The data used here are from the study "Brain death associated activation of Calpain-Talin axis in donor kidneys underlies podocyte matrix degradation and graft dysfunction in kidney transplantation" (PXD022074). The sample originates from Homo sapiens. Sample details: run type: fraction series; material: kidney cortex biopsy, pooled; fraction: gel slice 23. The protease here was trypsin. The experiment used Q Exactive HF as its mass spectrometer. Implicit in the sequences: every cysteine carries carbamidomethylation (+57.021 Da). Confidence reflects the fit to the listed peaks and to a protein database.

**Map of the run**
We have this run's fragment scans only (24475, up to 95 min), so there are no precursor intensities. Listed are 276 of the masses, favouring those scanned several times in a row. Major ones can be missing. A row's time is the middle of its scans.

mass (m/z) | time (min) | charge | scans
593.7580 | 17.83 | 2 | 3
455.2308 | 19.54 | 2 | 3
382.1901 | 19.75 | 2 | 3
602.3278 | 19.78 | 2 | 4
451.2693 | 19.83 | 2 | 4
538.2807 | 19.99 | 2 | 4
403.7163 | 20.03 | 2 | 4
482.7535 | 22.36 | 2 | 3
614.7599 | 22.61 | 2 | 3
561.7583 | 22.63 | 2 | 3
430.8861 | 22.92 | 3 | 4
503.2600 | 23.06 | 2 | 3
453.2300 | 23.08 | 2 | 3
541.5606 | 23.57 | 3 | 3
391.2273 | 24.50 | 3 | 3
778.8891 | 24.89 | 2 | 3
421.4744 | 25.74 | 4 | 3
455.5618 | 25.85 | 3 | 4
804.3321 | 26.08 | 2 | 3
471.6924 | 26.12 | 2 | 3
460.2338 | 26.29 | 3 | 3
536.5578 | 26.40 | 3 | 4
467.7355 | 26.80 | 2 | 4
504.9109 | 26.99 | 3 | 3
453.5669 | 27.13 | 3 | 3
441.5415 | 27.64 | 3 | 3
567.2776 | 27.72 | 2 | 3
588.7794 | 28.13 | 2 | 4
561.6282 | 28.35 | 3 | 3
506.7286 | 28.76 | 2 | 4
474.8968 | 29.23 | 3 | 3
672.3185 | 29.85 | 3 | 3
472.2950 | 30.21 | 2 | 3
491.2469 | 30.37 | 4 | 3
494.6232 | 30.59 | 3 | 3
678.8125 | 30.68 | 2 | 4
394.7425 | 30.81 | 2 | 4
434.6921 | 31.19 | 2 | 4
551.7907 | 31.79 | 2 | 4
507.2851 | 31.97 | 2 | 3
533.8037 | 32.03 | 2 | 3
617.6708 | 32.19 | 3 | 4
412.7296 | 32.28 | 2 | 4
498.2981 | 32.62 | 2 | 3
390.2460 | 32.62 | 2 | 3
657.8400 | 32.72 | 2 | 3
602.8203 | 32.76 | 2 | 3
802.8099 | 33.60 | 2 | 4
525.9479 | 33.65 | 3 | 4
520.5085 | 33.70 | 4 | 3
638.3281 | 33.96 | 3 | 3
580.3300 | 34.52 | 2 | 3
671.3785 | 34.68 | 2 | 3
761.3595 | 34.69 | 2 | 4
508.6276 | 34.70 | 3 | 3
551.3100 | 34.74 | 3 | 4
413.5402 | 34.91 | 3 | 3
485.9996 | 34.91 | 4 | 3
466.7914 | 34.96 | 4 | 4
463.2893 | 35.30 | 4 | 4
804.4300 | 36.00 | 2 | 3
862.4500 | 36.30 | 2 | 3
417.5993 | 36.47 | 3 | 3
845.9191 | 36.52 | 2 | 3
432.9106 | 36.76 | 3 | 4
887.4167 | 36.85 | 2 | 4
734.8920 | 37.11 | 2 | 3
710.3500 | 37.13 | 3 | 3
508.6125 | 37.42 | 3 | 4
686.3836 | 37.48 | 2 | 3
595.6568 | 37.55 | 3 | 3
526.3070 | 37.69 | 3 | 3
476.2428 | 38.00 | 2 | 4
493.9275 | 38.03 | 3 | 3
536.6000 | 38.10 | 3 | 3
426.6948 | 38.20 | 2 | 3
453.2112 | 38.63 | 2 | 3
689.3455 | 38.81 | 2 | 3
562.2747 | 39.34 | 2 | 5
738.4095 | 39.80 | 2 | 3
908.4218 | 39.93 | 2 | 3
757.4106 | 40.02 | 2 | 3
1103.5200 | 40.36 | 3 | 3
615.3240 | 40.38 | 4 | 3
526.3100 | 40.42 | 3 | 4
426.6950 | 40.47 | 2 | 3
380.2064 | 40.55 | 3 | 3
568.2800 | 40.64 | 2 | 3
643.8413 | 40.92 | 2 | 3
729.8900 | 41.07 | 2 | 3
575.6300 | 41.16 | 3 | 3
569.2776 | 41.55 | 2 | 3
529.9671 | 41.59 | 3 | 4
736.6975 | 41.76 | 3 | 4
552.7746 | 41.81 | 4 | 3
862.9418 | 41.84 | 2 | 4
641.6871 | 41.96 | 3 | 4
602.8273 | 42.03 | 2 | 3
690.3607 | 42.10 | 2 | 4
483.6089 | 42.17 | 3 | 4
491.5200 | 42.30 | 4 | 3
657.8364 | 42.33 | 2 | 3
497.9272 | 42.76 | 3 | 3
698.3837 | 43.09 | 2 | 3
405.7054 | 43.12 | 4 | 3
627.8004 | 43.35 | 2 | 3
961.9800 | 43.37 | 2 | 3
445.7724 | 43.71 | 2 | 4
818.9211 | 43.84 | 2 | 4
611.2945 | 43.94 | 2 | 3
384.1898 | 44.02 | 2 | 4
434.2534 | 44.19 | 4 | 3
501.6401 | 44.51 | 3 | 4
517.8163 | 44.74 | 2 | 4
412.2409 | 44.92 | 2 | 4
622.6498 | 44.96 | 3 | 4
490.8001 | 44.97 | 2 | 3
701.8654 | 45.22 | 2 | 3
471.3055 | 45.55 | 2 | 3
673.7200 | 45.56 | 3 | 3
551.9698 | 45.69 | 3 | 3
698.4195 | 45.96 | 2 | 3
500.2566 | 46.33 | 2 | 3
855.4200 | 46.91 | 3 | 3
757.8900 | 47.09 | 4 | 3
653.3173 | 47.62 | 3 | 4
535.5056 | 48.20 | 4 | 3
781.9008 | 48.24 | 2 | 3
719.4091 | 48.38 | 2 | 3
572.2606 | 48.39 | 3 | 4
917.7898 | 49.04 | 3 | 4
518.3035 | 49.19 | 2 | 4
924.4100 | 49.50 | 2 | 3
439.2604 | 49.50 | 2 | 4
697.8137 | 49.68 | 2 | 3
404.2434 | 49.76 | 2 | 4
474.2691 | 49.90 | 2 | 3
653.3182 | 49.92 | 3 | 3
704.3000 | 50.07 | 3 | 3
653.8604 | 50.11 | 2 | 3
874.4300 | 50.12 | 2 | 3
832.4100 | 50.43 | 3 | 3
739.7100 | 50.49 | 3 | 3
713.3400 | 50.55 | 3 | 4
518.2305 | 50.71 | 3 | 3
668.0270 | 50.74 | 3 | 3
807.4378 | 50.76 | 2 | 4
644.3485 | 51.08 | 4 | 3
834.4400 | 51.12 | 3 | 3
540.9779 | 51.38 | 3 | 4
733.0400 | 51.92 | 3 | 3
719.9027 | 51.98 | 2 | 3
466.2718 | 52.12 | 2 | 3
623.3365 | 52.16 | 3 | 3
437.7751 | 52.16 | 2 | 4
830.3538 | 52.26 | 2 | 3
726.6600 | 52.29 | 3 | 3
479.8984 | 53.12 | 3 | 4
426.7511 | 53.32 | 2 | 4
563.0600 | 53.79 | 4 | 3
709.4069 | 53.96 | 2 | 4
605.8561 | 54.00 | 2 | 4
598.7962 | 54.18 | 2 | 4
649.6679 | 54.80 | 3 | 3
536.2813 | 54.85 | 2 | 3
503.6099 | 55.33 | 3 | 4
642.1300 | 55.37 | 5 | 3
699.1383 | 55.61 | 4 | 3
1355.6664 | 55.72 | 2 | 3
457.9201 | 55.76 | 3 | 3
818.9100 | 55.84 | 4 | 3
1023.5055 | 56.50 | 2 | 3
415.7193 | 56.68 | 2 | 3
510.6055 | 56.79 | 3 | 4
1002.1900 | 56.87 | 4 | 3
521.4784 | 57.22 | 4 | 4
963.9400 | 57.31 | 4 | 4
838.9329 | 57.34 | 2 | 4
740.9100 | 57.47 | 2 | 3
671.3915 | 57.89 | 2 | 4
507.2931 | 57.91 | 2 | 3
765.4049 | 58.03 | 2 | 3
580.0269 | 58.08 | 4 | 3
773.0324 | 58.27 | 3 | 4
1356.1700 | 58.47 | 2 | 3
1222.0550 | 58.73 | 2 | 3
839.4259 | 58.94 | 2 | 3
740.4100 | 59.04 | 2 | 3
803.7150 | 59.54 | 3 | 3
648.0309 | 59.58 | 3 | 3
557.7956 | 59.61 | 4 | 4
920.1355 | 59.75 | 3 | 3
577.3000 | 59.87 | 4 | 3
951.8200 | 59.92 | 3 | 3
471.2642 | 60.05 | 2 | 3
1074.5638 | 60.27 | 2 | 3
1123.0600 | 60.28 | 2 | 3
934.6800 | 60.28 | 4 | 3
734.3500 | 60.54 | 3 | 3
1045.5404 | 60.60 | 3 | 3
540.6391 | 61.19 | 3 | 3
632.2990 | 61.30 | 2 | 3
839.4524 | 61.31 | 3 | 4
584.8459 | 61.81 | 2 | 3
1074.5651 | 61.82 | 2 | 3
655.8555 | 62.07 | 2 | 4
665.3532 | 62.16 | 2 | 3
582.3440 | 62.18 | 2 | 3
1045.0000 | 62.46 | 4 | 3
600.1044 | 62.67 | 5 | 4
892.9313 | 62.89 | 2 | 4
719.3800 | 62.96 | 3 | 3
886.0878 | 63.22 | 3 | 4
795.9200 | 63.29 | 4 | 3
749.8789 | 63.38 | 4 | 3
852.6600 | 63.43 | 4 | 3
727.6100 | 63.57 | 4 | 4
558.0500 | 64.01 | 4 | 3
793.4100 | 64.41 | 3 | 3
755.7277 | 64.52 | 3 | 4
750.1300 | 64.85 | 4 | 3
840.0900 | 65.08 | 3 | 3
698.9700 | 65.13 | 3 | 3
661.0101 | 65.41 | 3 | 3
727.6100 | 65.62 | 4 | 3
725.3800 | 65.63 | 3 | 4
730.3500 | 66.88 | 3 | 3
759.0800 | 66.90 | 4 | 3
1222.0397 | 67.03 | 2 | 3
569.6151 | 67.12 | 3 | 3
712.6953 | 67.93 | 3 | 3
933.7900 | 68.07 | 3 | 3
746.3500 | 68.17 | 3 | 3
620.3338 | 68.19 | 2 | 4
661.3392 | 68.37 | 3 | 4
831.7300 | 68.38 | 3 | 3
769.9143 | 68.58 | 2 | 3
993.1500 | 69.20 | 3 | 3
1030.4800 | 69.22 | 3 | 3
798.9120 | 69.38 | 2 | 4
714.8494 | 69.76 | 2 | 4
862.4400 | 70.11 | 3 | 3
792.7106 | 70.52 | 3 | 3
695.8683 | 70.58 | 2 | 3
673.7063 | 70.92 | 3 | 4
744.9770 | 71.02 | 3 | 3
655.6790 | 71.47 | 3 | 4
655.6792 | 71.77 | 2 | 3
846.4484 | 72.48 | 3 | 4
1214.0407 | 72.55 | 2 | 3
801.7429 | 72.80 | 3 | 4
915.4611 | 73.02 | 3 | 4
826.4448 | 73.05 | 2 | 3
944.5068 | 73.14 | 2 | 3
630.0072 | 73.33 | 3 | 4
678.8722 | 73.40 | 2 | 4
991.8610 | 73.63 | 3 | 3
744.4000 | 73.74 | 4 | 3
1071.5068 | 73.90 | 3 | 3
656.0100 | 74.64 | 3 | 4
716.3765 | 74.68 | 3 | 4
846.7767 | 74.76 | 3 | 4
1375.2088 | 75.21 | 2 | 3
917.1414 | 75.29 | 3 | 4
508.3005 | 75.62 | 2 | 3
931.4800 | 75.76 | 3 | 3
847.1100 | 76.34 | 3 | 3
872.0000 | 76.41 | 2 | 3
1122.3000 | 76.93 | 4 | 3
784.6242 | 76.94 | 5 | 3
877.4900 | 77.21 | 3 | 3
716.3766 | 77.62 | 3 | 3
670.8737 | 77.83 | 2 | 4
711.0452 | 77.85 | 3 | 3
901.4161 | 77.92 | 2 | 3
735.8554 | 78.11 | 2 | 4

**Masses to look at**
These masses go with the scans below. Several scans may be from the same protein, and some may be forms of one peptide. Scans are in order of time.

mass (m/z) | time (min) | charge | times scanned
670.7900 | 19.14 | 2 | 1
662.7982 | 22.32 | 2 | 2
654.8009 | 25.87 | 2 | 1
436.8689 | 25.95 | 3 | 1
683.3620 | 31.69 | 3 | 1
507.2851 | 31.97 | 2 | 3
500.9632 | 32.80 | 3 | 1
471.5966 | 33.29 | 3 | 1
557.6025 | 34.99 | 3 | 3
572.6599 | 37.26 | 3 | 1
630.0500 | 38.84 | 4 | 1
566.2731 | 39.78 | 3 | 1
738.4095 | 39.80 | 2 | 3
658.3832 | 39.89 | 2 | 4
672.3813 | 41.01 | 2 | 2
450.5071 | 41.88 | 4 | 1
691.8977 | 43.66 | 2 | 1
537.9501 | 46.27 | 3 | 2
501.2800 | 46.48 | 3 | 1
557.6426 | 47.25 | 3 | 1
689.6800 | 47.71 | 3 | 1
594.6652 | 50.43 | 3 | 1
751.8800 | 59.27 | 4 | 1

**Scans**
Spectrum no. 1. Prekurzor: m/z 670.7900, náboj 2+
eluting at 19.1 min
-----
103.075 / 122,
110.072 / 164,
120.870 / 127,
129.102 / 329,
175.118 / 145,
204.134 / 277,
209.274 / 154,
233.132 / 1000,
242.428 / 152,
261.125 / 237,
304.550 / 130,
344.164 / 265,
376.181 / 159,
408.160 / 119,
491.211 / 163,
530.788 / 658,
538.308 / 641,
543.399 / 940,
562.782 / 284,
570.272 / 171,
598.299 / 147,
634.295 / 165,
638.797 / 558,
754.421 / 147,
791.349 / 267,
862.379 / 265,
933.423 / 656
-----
Candidates, best first:
1) M[Oxidation]LM[Oxidation]AAGDKDGDGK - 0.90
From: Parvalbumin alpha (PVALB, P20472)
Fragment matches:
- y1-H2O, 129.10
- y2, 204.13
- a2, 233.13
- b2, 261.13
- b3-CH4SO, 344.16
- y4, 376.18
- b3, 408.16
- y5, 491.21
- parent-CH4SO++, 638.80
- y8, 791.35
- y9, 862.38
- y10, 933.42

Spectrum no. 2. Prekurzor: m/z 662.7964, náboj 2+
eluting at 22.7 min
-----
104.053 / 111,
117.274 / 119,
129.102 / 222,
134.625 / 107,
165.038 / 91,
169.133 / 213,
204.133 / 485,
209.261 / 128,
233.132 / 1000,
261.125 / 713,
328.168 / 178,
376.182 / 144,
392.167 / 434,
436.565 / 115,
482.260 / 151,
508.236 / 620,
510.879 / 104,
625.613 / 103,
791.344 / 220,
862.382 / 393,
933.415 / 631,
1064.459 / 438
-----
Relative to scan 1, the neutral mass is about 15.99 Da lighter. Recurring here: that scan's b2, y2, y4, y8, y9 and y10. Moved by the same mass: that scan's b3 to 392.17.
Candidates, best first:
1) M[Oxidation]LMAAGDKDGDGK - 0.99
From: Parvalbumin alpha (PVALB, P20472)
Fragment matches:
- imm(M), 104.05
- y1-H2O, 129.10
- y2, 204.13
- a2, 233.13
- b2, 261.13
- b3-CH4SO, 328.17
- y4, 376.18
- b3, 392.17
- y8, 791.34
- y9, 862.38
- y10, 933.42
- y11, 1064.46

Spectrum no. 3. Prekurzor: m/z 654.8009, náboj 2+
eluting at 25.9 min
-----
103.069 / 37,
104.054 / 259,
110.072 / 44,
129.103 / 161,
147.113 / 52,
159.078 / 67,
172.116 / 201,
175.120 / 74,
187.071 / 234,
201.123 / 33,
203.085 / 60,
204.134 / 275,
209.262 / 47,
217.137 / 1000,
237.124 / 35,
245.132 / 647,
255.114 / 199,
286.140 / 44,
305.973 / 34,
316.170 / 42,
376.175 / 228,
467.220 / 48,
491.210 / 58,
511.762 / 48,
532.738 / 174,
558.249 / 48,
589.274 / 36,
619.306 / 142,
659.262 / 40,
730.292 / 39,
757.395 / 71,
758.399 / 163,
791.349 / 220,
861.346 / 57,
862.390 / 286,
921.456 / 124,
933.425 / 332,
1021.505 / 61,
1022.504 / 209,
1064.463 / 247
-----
Compared with scan 2, the neutral mass is about 15.99 Da lighter. Shared peaks include that scan's y2, y8, y9 and y11. Moved by the same mass: scan 2's b2 to 245.13, b3 to 376.18.
Candidates, best first:
1) MLMAAGDKDGDGK - 0.99
From: Parvalbumin alpha (PVALB, P20472)
Fragment matches:
- imm(M), 104.05
- y1-H2O, 129.10
- y1, 147.11
- int MA, 203.09
- y2, 204.13
- a2, 217.14
- b2, 245.13
- int LMA, 316.17
- b3, 376.18
- b9++, 467.22
- y5, 491.21
- y11++, 532.74
- y12++, 589.27
- y6, 619.31
- y8, 791.35
- y9, 862.39
- b9, 933.43
- y11, 1064.46

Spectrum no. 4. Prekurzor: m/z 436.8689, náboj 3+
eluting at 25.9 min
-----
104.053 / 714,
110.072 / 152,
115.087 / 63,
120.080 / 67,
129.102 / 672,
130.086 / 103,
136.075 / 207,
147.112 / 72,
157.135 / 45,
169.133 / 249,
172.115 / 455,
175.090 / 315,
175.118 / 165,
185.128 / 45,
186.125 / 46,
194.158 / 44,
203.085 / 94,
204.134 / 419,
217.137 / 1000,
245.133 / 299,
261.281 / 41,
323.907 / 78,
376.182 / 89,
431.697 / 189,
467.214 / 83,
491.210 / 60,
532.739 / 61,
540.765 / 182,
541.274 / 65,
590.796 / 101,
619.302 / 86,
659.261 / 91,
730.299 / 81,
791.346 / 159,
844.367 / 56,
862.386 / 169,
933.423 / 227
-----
Same neutral mass as scan 3, in a different charge state and at about the same time. Recurring here: scan 3's b9++, y1, y2, y5, y6, y8, y9 and y11++.
Candidates, best first:
1) MLMAAGDKDGDGK - 0.99
From: Parvalbumin alpha (PVALB, P20472)
Fragment matches:
- imm(M), 104.05
- y1-H2O, 129.10
- y1-NH3, 130.09
- y1, 147.11
- int MA-CO, 175.09
- y2-H2O, 186.13
- int MA, 203.09
- y2, 204.13
- a2, 217.14
- b2, 245.13
- y4, 376.18
- y9++, 431.70
- b9++, 467.21
- y5, 491.21
- y11++, 532.74
- y6, 619.30
- y8, 791.35
- y9-H2O, 844.37
- y9, 862.39
- b9, 933.42

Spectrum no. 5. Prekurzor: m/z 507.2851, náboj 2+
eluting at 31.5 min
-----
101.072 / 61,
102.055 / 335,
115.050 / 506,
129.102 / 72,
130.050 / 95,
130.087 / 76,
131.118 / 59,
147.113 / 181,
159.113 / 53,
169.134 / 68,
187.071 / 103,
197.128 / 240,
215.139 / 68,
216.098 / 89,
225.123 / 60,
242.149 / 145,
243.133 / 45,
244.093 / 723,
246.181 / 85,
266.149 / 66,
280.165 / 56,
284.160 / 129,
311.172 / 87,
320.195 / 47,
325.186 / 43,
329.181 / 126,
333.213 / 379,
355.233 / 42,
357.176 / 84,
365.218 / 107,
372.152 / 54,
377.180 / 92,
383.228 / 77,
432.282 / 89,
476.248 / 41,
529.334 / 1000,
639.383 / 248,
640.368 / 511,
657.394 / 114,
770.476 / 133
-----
Candidates, best first:
1) GGEIQPVSVK - 0.99
From: 10 kDa heat shock protein, mitochondrial (HSPE1, P61604)
Fragment matches:
- imm(Q), 101.07
- imm(E), 102.06
- b2, 115.05
- y1-H2O, 129.10
- y1-NH3, 130.09
- y1, 147.11
- int PV-CO, 169.13
- int GE, 187.07
- int PV, 197.13
- int EI-CO, 215.14
- a3, 216.10
- int EI-H2O, 225.12
- int IQ, 242.15
- int EI, 243.13
- b3, 244.09
- y2, 246.18
- int PVS-H2O, 266.15
- int PVS, 284.16
- y6-H2O++, 320.20
- int QPV, 325.19
- a4, 329.18
- y3, 333.21
- b4, 357.18
- int PVSV, 383.23
- y4, 432.28
- y5, 529.33
- y6-H2O, 639.38
- y6-NH3, 640.37
- y6, 657.39
- y7, 770.48

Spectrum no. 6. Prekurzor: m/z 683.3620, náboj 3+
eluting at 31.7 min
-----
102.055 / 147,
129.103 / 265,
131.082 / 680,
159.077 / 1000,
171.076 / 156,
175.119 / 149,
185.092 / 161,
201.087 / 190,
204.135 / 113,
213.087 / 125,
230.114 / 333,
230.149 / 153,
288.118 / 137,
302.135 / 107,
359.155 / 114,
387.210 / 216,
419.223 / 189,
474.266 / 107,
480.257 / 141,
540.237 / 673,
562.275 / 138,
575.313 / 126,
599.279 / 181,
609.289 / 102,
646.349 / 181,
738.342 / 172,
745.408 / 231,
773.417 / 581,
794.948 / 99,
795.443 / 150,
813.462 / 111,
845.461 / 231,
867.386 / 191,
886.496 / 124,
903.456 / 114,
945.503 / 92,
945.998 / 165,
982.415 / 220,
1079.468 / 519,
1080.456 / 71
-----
Candidates, best first:
1) SAAETVTKGGIM[Oxidation]LPEKSQGK - 0.90
From: 10 kDa heat shock protein, mitochondrial (HSPE1, P61604)
Fragment matches:
- imm(E), 102.06
- y1-H2O, 129.10
- a2, 131.08
- b2, 159.08
- int AE, 201.09
- y2, 204.14
- b3, 230.11
- int TK, 230.15
- int AET, 302.14
- b4, 359.16
- y7++, 387.21
- y4, 419.22
- y14++, 745.41
- y7, 773.42
- y15++, 794.95
- y15++ iso1, 795.44
- y16-CH4SO++, 813.46
- y16++, 845.46
- y8, 886.50
- y18++, 945.50
- y18++ iso1, 946.00

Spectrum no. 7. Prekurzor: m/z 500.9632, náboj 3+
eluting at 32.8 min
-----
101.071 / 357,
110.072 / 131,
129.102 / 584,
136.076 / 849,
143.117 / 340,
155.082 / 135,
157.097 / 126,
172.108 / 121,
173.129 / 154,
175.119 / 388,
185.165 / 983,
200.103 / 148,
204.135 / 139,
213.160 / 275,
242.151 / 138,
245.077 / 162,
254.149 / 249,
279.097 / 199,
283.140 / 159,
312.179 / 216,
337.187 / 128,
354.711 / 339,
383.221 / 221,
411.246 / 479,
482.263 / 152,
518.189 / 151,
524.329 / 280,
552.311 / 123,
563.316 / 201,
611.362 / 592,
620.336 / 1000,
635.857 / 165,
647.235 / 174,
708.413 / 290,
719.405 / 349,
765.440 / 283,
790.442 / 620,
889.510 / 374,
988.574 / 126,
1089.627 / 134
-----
Candidates, best first:
1) VLQATVVAVGSGSKGK - 0.99
From: 10 kDa heat shock protein, mitochondrial (HSPE1, P61604)
Fragment matches:
- imm(Q), 101.07
- y1-H2O, 129.10
- a2, 185.17
- y2, 204.14
- b2, 213.16
- y6, 563.32
- y7, 620.34
- y14-H2O++, 635.86
- y8, 719.41
- y9, 790.44
- y10, 889.51
- y11, 988.57
- y12, 1089.63
Further peaks fit a co-eluting peptide: QEYDEAGPSIVHR [z=3] - y1 175.12, y2 312.18, y3 411.25, y4 524.33, y5 611.36, y6 708.41, y7 765.44

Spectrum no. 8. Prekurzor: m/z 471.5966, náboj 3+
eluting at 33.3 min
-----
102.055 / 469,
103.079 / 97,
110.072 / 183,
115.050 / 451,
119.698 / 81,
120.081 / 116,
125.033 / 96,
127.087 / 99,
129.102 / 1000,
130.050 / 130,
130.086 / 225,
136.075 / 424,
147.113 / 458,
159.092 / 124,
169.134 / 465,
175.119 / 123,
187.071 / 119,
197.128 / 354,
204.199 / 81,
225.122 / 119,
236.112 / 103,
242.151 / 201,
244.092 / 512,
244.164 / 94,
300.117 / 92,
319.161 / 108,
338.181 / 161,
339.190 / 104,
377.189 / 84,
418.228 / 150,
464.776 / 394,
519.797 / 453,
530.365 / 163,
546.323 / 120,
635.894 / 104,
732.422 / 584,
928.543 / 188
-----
Relative to scan 5, this peptide measures about 399.21 Da heavier. Shared peaks include that scan's b2, b3 and y1. Shifted by that mass: scan 5's y3 to 732.42 (y7 here), y5 to 928.54 (y9 here).
Candidates, best first:
1) GGEIQPVSVKVGDK - 0.99
From: 10 kDa heat shock protein, mitochondrial (HSPE1, P61604)
Fragment matches:
- imm(E), 102.06
- b2, 115.05
- y1-H2O, 129.10
- y1-NH3, 130.09
- y1, 147.11
- int PV-CO, 169.13
- int GE, 187.07
- int PV, 197.13
- int IQ, 242.15
- b3, 244.09
- y3, 319.16
- y4, 418.23
- y9++, 464.78
- y10-H2O++, 519.80
- y5, 546.32
- y7, 732.42
- y9, 928.54

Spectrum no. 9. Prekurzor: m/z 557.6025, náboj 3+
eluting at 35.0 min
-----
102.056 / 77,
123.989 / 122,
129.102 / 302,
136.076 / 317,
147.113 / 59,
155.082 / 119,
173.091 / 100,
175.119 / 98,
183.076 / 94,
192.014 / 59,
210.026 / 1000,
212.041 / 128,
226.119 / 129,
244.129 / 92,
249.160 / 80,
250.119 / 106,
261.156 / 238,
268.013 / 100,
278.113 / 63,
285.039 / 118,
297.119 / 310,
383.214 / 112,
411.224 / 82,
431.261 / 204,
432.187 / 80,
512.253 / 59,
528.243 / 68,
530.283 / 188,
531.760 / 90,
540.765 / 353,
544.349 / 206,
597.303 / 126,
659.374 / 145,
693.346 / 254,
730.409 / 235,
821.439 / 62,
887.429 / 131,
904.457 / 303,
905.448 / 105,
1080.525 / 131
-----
Candidates, best first:
1) EANYIGSDKYFHAR - 0.99
From: Serum amyloid A-2 protein (SAA2, P0DJI9) (or a close relative)
Fragment matches:
- a1, 102.06
- imm(Y), 136.08
- a2, 173.09
- y1, 175.12
- b2-H2O, 183.08
- b3-H2O, 297.12
- y3, 383.21
- y6++, 411.22
- y8++, 512.25
- y4, 530.28
- y9-H2O++, 531.76
- y9++, 540.77
- y10++, 597.30
- y5, 693.35
- y6, 821.44
- y9, 1080.53

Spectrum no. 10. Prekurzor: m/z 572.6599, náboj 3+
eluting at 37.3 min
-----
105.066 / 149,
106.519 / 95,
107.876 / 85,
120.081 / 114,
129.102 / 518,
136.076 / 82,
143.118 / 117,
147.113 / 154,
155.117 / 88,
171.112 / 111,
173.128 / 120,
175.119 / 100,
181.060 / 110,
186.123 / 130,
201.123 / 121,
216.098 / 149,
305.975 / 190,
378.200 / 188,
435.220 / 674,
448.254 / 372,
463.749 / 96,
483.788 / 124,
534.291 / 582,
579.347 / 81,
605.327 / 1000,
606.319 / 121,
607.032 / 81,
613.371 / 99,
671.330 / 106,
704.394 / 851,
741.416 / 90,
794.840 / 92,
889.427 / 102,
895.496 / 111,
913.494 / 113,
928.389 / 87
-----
Candidates, best first:
1) SQGKVLQATVVAVGSGSK - 0.99
From: 10 kDa heat shock protein, mitochondrial (HSPE1, P61604)
Fragment matches:
- y1-H2O, 129.10
- int VA-CO, 143.12
- y1, 147.11
- int VA, 171.11
- int TV-CO, 173.13
- int GK, 186.12
- int TV, 201.12
- b2, 216.10
- y4, 378.20
- y5, 435.22
- b9-H2O++, 448.25
- y6, 534.29
- y7, 605.33
- b6, 613.37
- y8, 704.39
- b7, 741.42
- b9-H2O, 895.50

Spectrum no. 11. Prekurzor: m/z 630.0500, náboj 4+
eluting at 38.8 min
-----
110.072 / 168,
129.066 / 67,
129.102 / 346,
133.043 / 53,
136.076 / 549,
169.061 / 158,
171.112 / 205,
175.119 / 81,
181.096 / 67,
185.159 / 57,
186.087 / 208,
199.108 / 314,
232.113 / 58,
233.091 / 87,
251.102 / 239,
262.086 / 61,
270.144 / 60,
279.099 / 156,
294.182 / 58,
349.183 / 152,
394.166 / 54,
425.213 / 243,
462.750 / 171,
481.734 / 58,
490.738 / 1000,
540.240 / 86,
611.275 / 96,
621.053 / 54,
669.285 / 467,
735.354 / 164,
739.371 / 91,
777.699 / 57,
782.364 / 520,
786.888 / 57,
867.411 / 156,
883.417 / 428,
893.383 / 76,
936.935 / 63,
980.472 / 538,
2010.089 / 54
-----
Candidates, best first:
1) GQTCVVHYTGMLEDGKKFDSSR with an M+2 precursor - 0.90
From: Peptidyl-prolyl cis-trans isomerase FKBP1A (FKBP1A, P62942)
Fragment matches:
- imm(H), 110.07
- imm(C(cam)), 133.04
- imm(Y), 136.08
- b2-NH3, 169.06
- y1, 175.12
- b2, 186.09
- y3, 349.18
- y8++, 462.75
- y5, 611.28
- y13++, 735.35
- y6, 739.37
- b7, 782.36
- y15++, 867.41

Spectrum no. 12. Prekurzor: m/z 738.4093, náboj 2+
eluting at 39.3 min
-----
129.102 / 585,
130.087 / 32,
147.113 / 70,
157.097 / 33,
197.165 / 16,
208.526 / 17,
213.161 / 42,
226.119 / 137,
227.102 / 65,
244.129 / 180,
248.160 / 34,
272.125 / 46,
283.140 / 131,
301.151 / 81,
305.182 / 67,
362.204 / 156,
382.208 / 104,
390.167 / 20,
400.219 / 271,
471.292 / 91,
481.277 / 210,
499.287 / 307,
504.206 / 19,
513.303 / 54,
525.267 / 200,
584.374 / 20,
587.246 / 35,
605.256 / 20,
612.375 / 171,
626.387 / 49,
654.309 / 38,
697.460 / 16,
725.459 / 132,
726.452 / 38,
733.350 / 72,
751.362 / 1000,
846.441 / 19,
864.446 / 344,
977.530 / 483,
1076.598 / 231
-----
Candidates, best first:
1) VGDKVLLPEYGGTK - 0.99
From: 10 kDa heat shock protein, mitochondrial (HSPE1, P61604)
Fragment matches:
- a2, 129.10
- y1-NH3, 130.09
- y1, 147.11
- b2, 157.10
- int VL, 213.16
- int PE, 227.10
- a3, 244.13
- y2, 248.16
- b3, 272.13
- int GDK, 301.15
- y3, 305.18
- y4, 362.20
- b4-H2O, 382.21
- int PEY, 390.17
- b4, 400.22
- a5, 471.29
- b5-H2O, 481.28
- b5, 499.29
- int PEYGG, 504.21
- y5, 525.27
- a6, 584.37
- int PEYGGT, 605.26
- b6, 612.38
- y6, 654.31
- a7, 697.46
- b7, 725.46
- y7-H2O, 733.35
- y7, 751.36
- y8-H2O, 846.44
- y8, 864.45
- y9, 977.53
- y10, 1076.60

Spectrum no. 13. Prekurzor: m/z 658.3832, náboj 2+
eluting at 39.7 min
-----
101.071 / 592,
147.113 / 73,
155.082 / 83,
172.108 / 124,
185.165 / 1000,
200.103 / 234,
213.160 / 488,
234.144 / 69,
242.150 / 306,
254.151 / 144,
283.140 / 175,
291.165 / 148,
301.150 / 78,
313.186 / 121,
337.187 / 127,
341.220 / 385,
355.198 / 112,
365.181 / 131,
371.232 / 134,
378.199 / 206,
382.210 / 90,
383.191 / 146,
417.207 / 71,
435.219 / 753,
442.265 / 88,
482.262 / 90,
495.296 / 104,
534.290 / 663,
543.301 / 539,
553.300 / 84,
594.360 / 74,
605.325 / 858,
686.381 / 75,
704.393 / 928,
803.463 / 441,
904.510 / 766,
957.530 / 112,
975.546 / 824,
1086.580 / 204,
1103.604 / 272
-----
Relative to scan 7, this peptide measures about 185.12 Da lighter. Shared peaks include scan 7's b2. Shifted by that mass: scan 7's y6 to 378.20 (y4 here), y7 to 435.22 (y5 here), y8 to 534.29 (y6 here), y9 to 605.33 (y7 here), y10 to 704.39 (y8 here).
Candidates, best first:
1) VLQATVVAVGSGSK - 0.99
From: 10 kDa heat shock protein, mitochondrial (HSPE1, P61604)
Fragment matches:
- imm(Q), 101.07
- y1, 147.11
- int QA-CO, 172.11
- a2, 185.17
- int QA, 200.10
- b2, 213.16
- y2, 234.14
- int LQ, 242.15
- int QAT-H2O, 283.14
- y3, 291.17
- int QAT, 301.15
- int LQA, 313.19
- b3, 341.22
- int ATVV, 371.23
- y4, 378.20
- y5-H2O, 417.21
- y5, 435.22
- b5-H2O, 495.30
- y6, 534.29
- y12-H2O++, 543.30
- b6-H2O, 594.36
- y7, 605.33
- y8-H2O, 686.38
- y8, 704.39
- y9, 803.46
- y10, 904.51
- y11-H2O, 957.53
- y11, 975.55
- y12-NH3, 1086.58
- y12, 1103.60

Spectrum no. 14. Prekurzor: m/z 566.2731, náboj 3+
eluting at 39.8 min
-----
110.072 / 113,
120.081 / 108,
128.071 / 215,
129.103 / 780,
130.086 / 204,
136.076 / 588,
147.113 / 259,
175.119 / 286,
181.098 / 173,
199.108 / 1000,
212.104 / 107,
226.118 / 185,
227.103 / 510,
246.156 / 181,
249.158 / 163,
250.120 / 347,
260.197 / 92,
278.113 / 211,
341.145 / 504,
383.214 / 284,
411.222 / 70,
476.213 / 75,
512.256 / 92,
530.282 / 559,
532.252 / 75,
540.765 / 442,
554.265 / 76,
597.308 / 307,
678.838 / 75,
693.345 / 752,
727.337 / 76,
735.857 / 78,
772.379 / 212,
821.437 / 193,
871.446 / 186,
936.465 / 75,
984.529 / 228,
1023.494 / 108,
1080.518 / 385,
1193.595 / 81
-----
Relative to scan 9, this peptide measures about 26.01 Da heavier. Shared peaks include scan 9's y4, y5, y6, y6++, y8++, y9, y9++ and y10++.
Candidates, best first:
1) [Delta:H(2)C(2)]-EANYIGSDKYFHAR - 0.90
From: Serum amyloid A-2 protein (SAA2, P0DJI9) (or a close relative)
Fragment matches:
- imm(H), 110.07
- imm(F), 120.08
- a1, 128.07
- imm(Y), 136.08
- y1, 175.12
- a2, 199.11
- b2, 227.10
- y2, 246.16
- int NY-CO, 250.12
- int NY, 278.11
- b3, 341.15
- y3, 383.21
- y6++, 411.22
- y8++, 512.26
- y4, 530.28
- y9-NH3++, 532.25
- y9++, 540.77
- y10++, 597.31
- y11++, 678.84
- y5, 693.35
- y12-NH3++, 727.34
- y12++, 735.86
- y6, 821.44
- y7, 936.47
- y8, 1023.49
- y9, 1080.52
- y10, 1193.60

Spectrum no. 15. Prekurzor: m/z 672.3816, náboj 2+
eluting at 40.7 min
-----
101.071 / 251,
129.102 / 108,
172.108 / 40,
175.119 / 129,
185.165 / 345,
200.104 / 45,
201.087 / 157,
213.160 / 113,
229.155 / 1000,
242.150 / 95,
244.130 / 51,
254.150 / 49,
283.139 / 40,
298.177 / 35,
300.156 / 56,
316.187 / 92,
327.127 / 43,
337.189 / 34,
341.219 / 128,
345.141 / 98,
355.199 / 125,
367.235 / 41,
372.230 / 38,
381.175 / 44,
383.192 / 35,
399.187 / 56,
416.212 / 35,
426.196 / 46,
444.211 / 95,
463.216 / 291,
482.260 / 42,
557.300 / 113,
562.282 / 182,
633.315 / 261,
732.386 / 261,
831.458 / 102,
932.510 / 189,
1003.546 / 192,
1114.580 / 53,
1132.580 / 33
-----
Relative to scan 13, this peptide measures about 28.00 Da heavier. The peaks in common include that scan's b2 and b3. Moved by the same mass: that scan's y5 to 463.22, y6 to 562.28, y7 to 633.32, y8 to 732.39, y9 to 831.46.
Candidates, best first:
1) VLQATVVAVGSGS[Formyl]K - 0.70
2) VLQATVVAVGS[Formyl]GSK - 0.20
Localization is not certain.
From: 10 kDa heat shock protein, mitochondrial (HSPE1, P61604)
Fragment matches (top candidate):
- imm(Q), 101.07
- y1-H2O, 129.10
- int QA-CO, 172.11
- a2, 185.17
- int QA, 200.10
- b2, 213.16
- int LQ, 242.15
- y2-H2O, 244.13
- b3, 341.22
- y5, 463.22
- y12-H2O++, 557.30
- y6, 562.28
- y7, 633.32
- y8, 732.39
- y9, 831.46
- y10, 932.51
- y11, 1003.55
- y12-NH3, 1114.58

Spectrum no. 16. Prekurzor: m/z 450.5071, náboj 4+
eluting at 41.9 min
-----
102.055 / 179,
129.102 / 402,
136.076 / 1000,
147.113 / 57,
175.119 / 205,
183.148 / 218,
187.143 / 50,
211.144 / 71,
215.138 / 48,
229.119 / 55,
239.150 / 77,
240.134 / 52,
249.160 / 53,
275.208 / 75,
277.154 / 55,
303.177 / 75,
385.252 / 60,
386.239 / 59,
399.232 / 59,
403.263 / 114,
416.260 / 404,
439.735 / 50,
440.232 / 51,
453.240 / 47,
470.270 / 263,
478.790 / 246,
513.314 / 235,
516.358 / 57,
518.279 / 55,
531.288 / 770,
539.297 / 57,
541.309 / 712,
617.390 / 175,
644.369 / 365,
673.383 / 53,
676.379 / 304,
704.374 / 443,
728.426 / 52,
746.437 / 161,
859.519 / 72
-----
Candidates, best first:
1) QWKIEGTPLETIQKK - 0.99
From: NADH dehydrogenase [ubiquinone] 1 beta subcomplex subunit 3 (NDUFB3, O43676)
Fragment matches:
- imm(E), 102.06
- y1-H2O, 129.10
- y1, 147.11
- y2, 275.21
- y3-H2O, 385.25
- y3-NH3, 386.24
- y3, 403.26
- y8-NH3++, 470.27
- y8++, 478.79
- y4, 516.36
- b9-H2O++, 518.28
- b4-NH3, 539.30
- y5, 617.39
- y6-H2O, 728.43
- y6, 746.44
- y7, 859.52

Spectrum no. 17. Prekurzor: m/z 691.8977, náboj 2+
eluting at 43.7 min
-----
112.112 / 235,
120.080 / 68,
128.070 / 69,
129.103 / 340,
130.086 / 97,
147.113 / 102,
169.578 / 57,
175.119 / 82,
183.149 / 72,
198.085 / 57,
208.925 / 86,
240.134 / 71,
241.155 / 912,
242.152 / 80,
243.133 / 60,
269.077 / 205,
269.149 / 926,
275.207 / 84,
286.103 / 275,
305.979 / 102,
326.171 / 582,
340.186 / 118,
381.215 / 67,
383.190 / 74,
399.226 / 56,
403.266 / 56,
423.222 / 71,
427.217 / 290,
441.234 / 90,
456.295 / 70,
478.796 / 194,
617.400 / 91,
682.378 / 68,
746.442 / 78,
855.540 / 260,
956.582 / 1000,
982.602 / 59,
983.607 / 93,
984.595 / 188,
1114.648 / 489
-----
Compared with scan 16, this peptide measures about 416.22 Da lighter. The peaks in common include scan 16's y1, y2, y3, y5, y6 and y8++.
Candidates, best first:
1) [Delta:H(2)C(2)]-IEGTPLETIQKK - 0.85
2) something unlisted - 0.15
From: NADH dehydrogenase [ubiquinone] 1 beta subcomplex subunit 3 (NDUFB3, O43676)
Fragment matches:
- a1, 112.11
- y1-H2O, 129.10
- y1-NH3, 130.09
- y1, 147.11
- a2, 241.16
- int IQ, 242.15
- int LE, 243.13
- b2, 269.15
- y2, 275.21
- b3, 326.17
- int PLE, 340.19
- a4, 399.23
- y3, 403.27
- b4, 427.22
- int TPLE, 441.23
- y8++, 478.80
- y5, 617.40
- int PLETIQ, 682.38
- y6, 746.44
- y8, 956.58
- y10, 1114.65

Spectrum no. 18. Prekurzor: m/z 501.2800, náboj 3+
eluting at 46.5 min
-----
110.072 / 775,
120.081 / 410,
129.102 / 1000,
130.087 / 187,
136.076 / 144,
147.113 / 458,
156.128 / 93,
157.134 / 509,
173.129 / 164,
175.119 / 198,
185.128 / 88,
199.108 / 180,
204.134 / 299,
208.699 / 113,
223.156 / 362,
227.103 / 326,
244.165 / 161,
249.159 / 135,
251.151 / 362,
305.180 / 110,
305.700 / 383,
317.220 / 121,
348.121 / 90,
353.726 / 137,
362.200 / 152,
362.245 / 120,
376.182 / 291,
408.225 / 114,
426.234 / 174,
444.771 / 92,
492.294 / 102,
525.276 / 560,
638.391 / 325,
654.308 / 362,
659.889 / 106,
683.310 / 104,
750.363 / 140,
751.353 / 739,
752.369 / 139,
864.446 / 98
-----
Against scan 12, the neutral mass is about 26.01 Da heavier. Shared peaks include that scan's y1, y3, y4, y5, y6, y7 and y8. Shifted by that mass: that scan's b4 to 426.23, b6 to 638.39.
Candidates, best first:
1) [Delta:H(2)C(2)]-VGDKVLLPEYGGTK - 0.80
2) something unlisted - 0.20
From: 10 kDa heat shock protein, mitochondrial (HSPE1, P61604), if the peptide is right
Fragment matches:
- y1-H2O, 129.10
- y1-NH3, 130.09
- imm(Y), 136.08
- y1, 147.11
- y3, 305.18
- y4, 362.20
- y7++, 376.18
- b4-H2O, 408.23
- b4, 426.23
- y5, 525.28
- b6, 638.39
- y6, 654.31
- y7, 751.35
- y8, 864.45

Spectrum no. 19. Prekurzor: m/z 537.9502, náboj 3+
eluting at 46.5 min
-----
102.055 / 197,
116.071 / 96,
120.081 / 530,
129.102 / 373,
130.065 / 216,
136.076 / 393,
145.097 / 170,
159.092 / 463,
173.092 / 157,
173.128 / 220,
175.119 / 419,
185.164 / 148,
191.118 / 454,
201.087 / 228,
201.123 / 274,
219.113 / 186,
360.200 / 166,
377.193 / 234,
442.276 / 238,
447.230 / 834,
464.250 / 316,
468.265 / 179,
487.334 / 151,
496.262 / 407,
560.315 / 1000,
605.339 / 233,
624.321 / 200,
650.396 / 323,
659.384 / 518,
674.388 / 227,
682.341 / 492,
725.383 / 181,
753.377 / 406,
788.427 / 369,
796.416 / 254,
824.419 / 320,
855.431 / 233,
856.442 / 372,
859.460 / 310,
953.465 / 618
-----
Candidates, best first:
1) RGPGGAWAAEVISNAR - 0.99
From: Serum amyloid A-2 protein (SAA2, P0DJI9)
Fragment matches:
- imm(E), 102.06
- imm(W), 159.09
- int AE-CO, 173.09
- int IS-CO, 173.13
- y1, 175.12
- int AE, 201.09
- int IS, 201.12
- y3, 360.20
- b8++, 377.19
- y4, 447.23
- a6, 468.27
- b6, 496.26
- y5, 560.32
- y6, 659.38
- b7, 682.34
- a8, 725.38
- b8, 753.38
- y7, 788.43
- a9, 796.42
- b9, 824.42
- y8, 859.46
- b10, 953.47

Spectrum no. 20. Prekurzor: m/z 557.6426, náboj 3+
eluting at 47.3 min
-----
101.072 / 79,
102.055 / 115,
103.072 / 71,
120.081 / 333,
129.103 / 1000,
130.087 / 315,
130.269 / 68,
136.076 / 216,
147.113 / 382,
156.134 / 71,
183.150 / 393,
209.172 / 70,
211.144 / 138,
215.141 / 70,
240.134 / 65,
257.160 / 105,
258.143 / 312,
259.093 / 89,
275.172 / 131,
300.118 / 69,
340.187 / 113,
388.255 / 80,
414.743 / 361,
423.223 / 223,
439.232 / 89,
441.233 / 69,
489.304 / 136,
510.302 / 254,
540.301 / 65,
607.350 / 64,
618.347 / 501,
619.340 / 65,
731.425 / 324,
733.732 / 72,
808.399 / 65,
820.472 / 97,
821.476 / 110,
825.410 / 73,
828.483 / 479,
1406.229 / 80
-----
Compared with scan 16, this peptide measures about 128.09 Da lighter. Recurring here: scan 16's y1. Moved by the same mass: scan 16's y3 to 275.17 (y2 here), y4 to 388.26 (y3 here), y5 to 489.30 (y4 here), y6 to 618.35 (y5 here), y7 to 731.43 (y6 here).
Candidates, best first:
1) QWKIEGTPLETIQK - 0.99
From: NADH dehydrogenase [ubiquinone] 1 beta subcomplex subunit 3 (NDUFB3, O43676)
Fragment matches:
- a1, 101.07
- imm(E), 102.06
- y1-H2O, 129.10
- y1-NH3, 130.09
- y1, 147.11
- int PL-CO, 183.15
- int PL, 211.14
- int TI, 215.14
- y2-H2O, 257.16
- y2-NH3, 258.14
- y2, 275.17
- int PLE, 340.19
- y3, 388.26
- y7++, 414.74
- int TPLE, 441.23
- y4, 489.30
- y5, 618.35
- y6, 731.43
- y7, 828.48

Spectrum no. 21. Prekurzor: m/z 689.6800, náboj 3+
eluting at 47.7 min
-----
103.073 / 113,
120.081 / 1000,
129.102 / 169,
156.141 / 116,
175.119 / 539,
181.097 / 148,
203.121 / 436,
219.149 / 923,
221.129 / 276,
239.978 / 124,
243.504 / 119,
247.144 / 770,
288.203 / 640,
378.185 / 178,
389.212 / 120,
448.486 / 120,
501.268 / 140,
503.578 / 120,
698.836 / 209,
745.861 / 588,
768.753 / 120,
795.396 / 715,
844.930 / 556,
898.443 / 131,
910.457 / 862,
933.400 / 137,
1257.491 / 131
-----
Candidates, best first: unassigned

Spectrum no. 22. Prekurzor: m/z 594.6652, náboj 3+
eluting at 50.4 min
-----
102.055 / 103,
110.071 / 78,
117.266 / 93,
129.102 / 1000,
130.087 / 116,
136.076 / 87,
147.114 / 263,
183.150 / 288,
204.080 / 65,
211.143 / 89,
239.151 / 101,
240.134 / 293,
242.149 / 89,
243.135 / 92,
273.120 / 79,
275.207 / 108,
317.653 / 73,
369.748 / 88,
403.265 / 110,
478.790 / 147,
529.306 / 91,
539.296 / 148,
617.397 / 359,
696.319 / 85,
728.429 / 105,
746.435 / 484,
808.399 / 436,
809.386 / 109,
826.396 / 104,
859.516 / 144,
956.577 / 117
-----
Against scan 16, the neutral mass is about 17.03 Da lighter. The peaks in common include scan 16's y1, y2, y3, y5, y6, y7 and y8++.
Candidates, best first:
1) [Gln->pyro-Glu]-QWKIEGTPLETIQKK - 0.99
From: NADH dehydrogenase [ubiquinone] 1 beta subcomplex subunit 3 (NDUFB3, O43676)
Fragment matches:
- imm(E), 102.06
- y1-H2O, 129.10
- y1-NH3, 130.09
- y1, 147.11
- int PL-CO, 183.15
- int PL, 211.14
- int IQ, 242.15
- int IE, 243.14
- y2, 275.21
- y3, 403.27
- y8++, 478.79
- y9++, 529.31
- b4, 539.30
- y5, 617.40
- y6-H2O, 728.43
- y6, 746.44
- b7-H2O, 808.40
- b7-NH3, 809.39
- b7, 826.40
- y7, 859.52
- y8, 956.58

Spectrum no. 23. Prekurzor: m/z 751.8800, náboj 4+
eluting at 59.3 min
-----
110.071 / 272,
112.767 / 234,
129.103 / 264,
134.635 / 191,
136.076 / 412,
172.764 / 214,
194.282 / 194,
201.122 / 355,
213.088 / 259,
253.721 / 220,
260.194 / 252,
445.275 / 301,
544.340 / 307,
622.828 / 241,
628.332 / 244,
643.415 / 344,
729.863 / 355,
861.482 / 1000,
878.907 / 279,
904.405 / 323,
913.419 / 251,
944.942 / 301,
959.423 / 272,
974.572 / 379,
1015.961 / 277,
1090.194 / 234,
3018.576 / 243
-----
Candidates, best first:
1) IQ[Deamidated]HSITAQDHQPTPDSCIISMVVGQLK - 0.30
2) IQHSITAQDHQ[Deamidated]PTPDSCIISMVVGQLK - 0.25
3) IQHSITAQ[Deamidated]DHQPTPDSCIISMVVGQLK - 0.25
4) something unlisted - 0.20
Localization is not certain.
From: Nuclear transport factor 2 (NUTF2, P61970), if the peptide is right
Fragment matches (top candidate):
- imm(H), 110.07
- y1-H2O, 129.10
- int SI, 201.12
- int PD, 213.09
- y2, 260.19
- y4, 445.28
- y5, 544.34
- y6, 643.42
- b13++, 729.86
- y8, 861.48
- b17++, 959.42
- y9, 974.57
- b18++, 1015.96

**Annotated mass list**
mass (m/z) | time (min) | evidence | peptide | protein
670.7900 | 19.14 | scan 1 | M[Oxidation]LM[Oxidation]AAGDKDGDGK | PVALB
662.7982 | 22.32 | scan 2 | M[Oxidation]LMAAGDKDGDGK | PVALB
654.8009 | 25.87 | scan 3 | MLMAAGDKDGDGK | PVALB
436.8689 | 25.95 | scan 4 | MLMAAGDKDGDGK | PVALB
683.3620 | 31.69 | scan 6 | SAAETVTKGGIM[Oxidation]LPEKSQGK | HSPE1
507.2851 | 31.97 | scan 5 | GGEIQPVSVK | HSPE1
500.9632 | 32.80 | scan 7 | VLQATVVAVGSGSKGK | HSPE1
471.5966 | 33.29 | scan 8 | GGEIQPVSVKVGDK | HSPE1
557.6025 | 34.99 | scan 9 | EANYIGSDKYFHAR | SAA2 (or a close relative)
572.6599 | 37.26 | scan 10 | SQGKVLQATVVAVGSGSK | HSPE1
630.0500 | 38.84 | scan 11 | GQTCVVHYTGMLEDGKKFDSSR with an M+2 precursor | FKBP1A
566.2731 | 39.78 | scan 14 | [Delta:H(2)C(2)]-EANYIGSDKYFHAR | SAA2 (or a close relative)
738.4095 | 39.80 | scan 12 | VGDKVLLPEYGGTK | HSPE1
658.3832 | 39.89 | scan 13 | VLQATVVAVGSGSK | HSPE1
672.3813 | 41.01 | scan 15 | VLQATVVAVGSGS[Formyl]K (site uncertain) | HSPE1
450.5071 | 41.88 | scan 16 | QWKIEGTPLETIQKK | NDUFB3
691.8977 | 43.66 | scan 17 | [Delta:H(2)C(2)]-IEGTPLETIQKK | NDUFB3
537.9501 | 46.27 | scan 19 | RGPGGAWAAEVISNAR | SAA2
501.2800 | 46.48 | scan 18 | [Delta:H(2)C(2)]-VGDKVLLPEYGGTK (uncertain) | HSPE1, if the peptide is right
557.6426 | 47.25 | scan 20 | QWKIEGTPLETIQK | NDUFB3
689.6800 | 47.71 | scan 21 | unknown | -
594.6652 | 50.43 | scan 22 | [Gln->pyro-Glu]-QWKIEGTPLETIQKK | NDUFB3
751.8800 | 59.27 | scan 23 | IQ[Deamidated]HSITAQDHQPTPDSCIISMVVGQLK (only a guess) | NUTF2, if the peptide is right

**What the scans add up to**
- Scans 5, 6, 7, 8, 10, 12, 13 and 15: 7 peptides of 10 kDa heat shock protein, mitochondrial (HSPE1, P61604). These scans cover residues 21-80 of its 102 residues. Scan 18 may belong here too.
- Scans 9, 14 and 19: 2 peptides of Serum amyloid A-2 protein (SAA2, P0DJI9). These scans cover residues 44-57 and 65-80 of its 122 residues. 1 of the peptides could also come from a close relative.
- Scans 16, 17, 20 and 22: 3 peptides of NADH dehydrogenase [ubiquinone] 1 beta subcomplex subunit 3 (NDUFB3, O43676). These scans cover residues 21-35 of its 98 residues.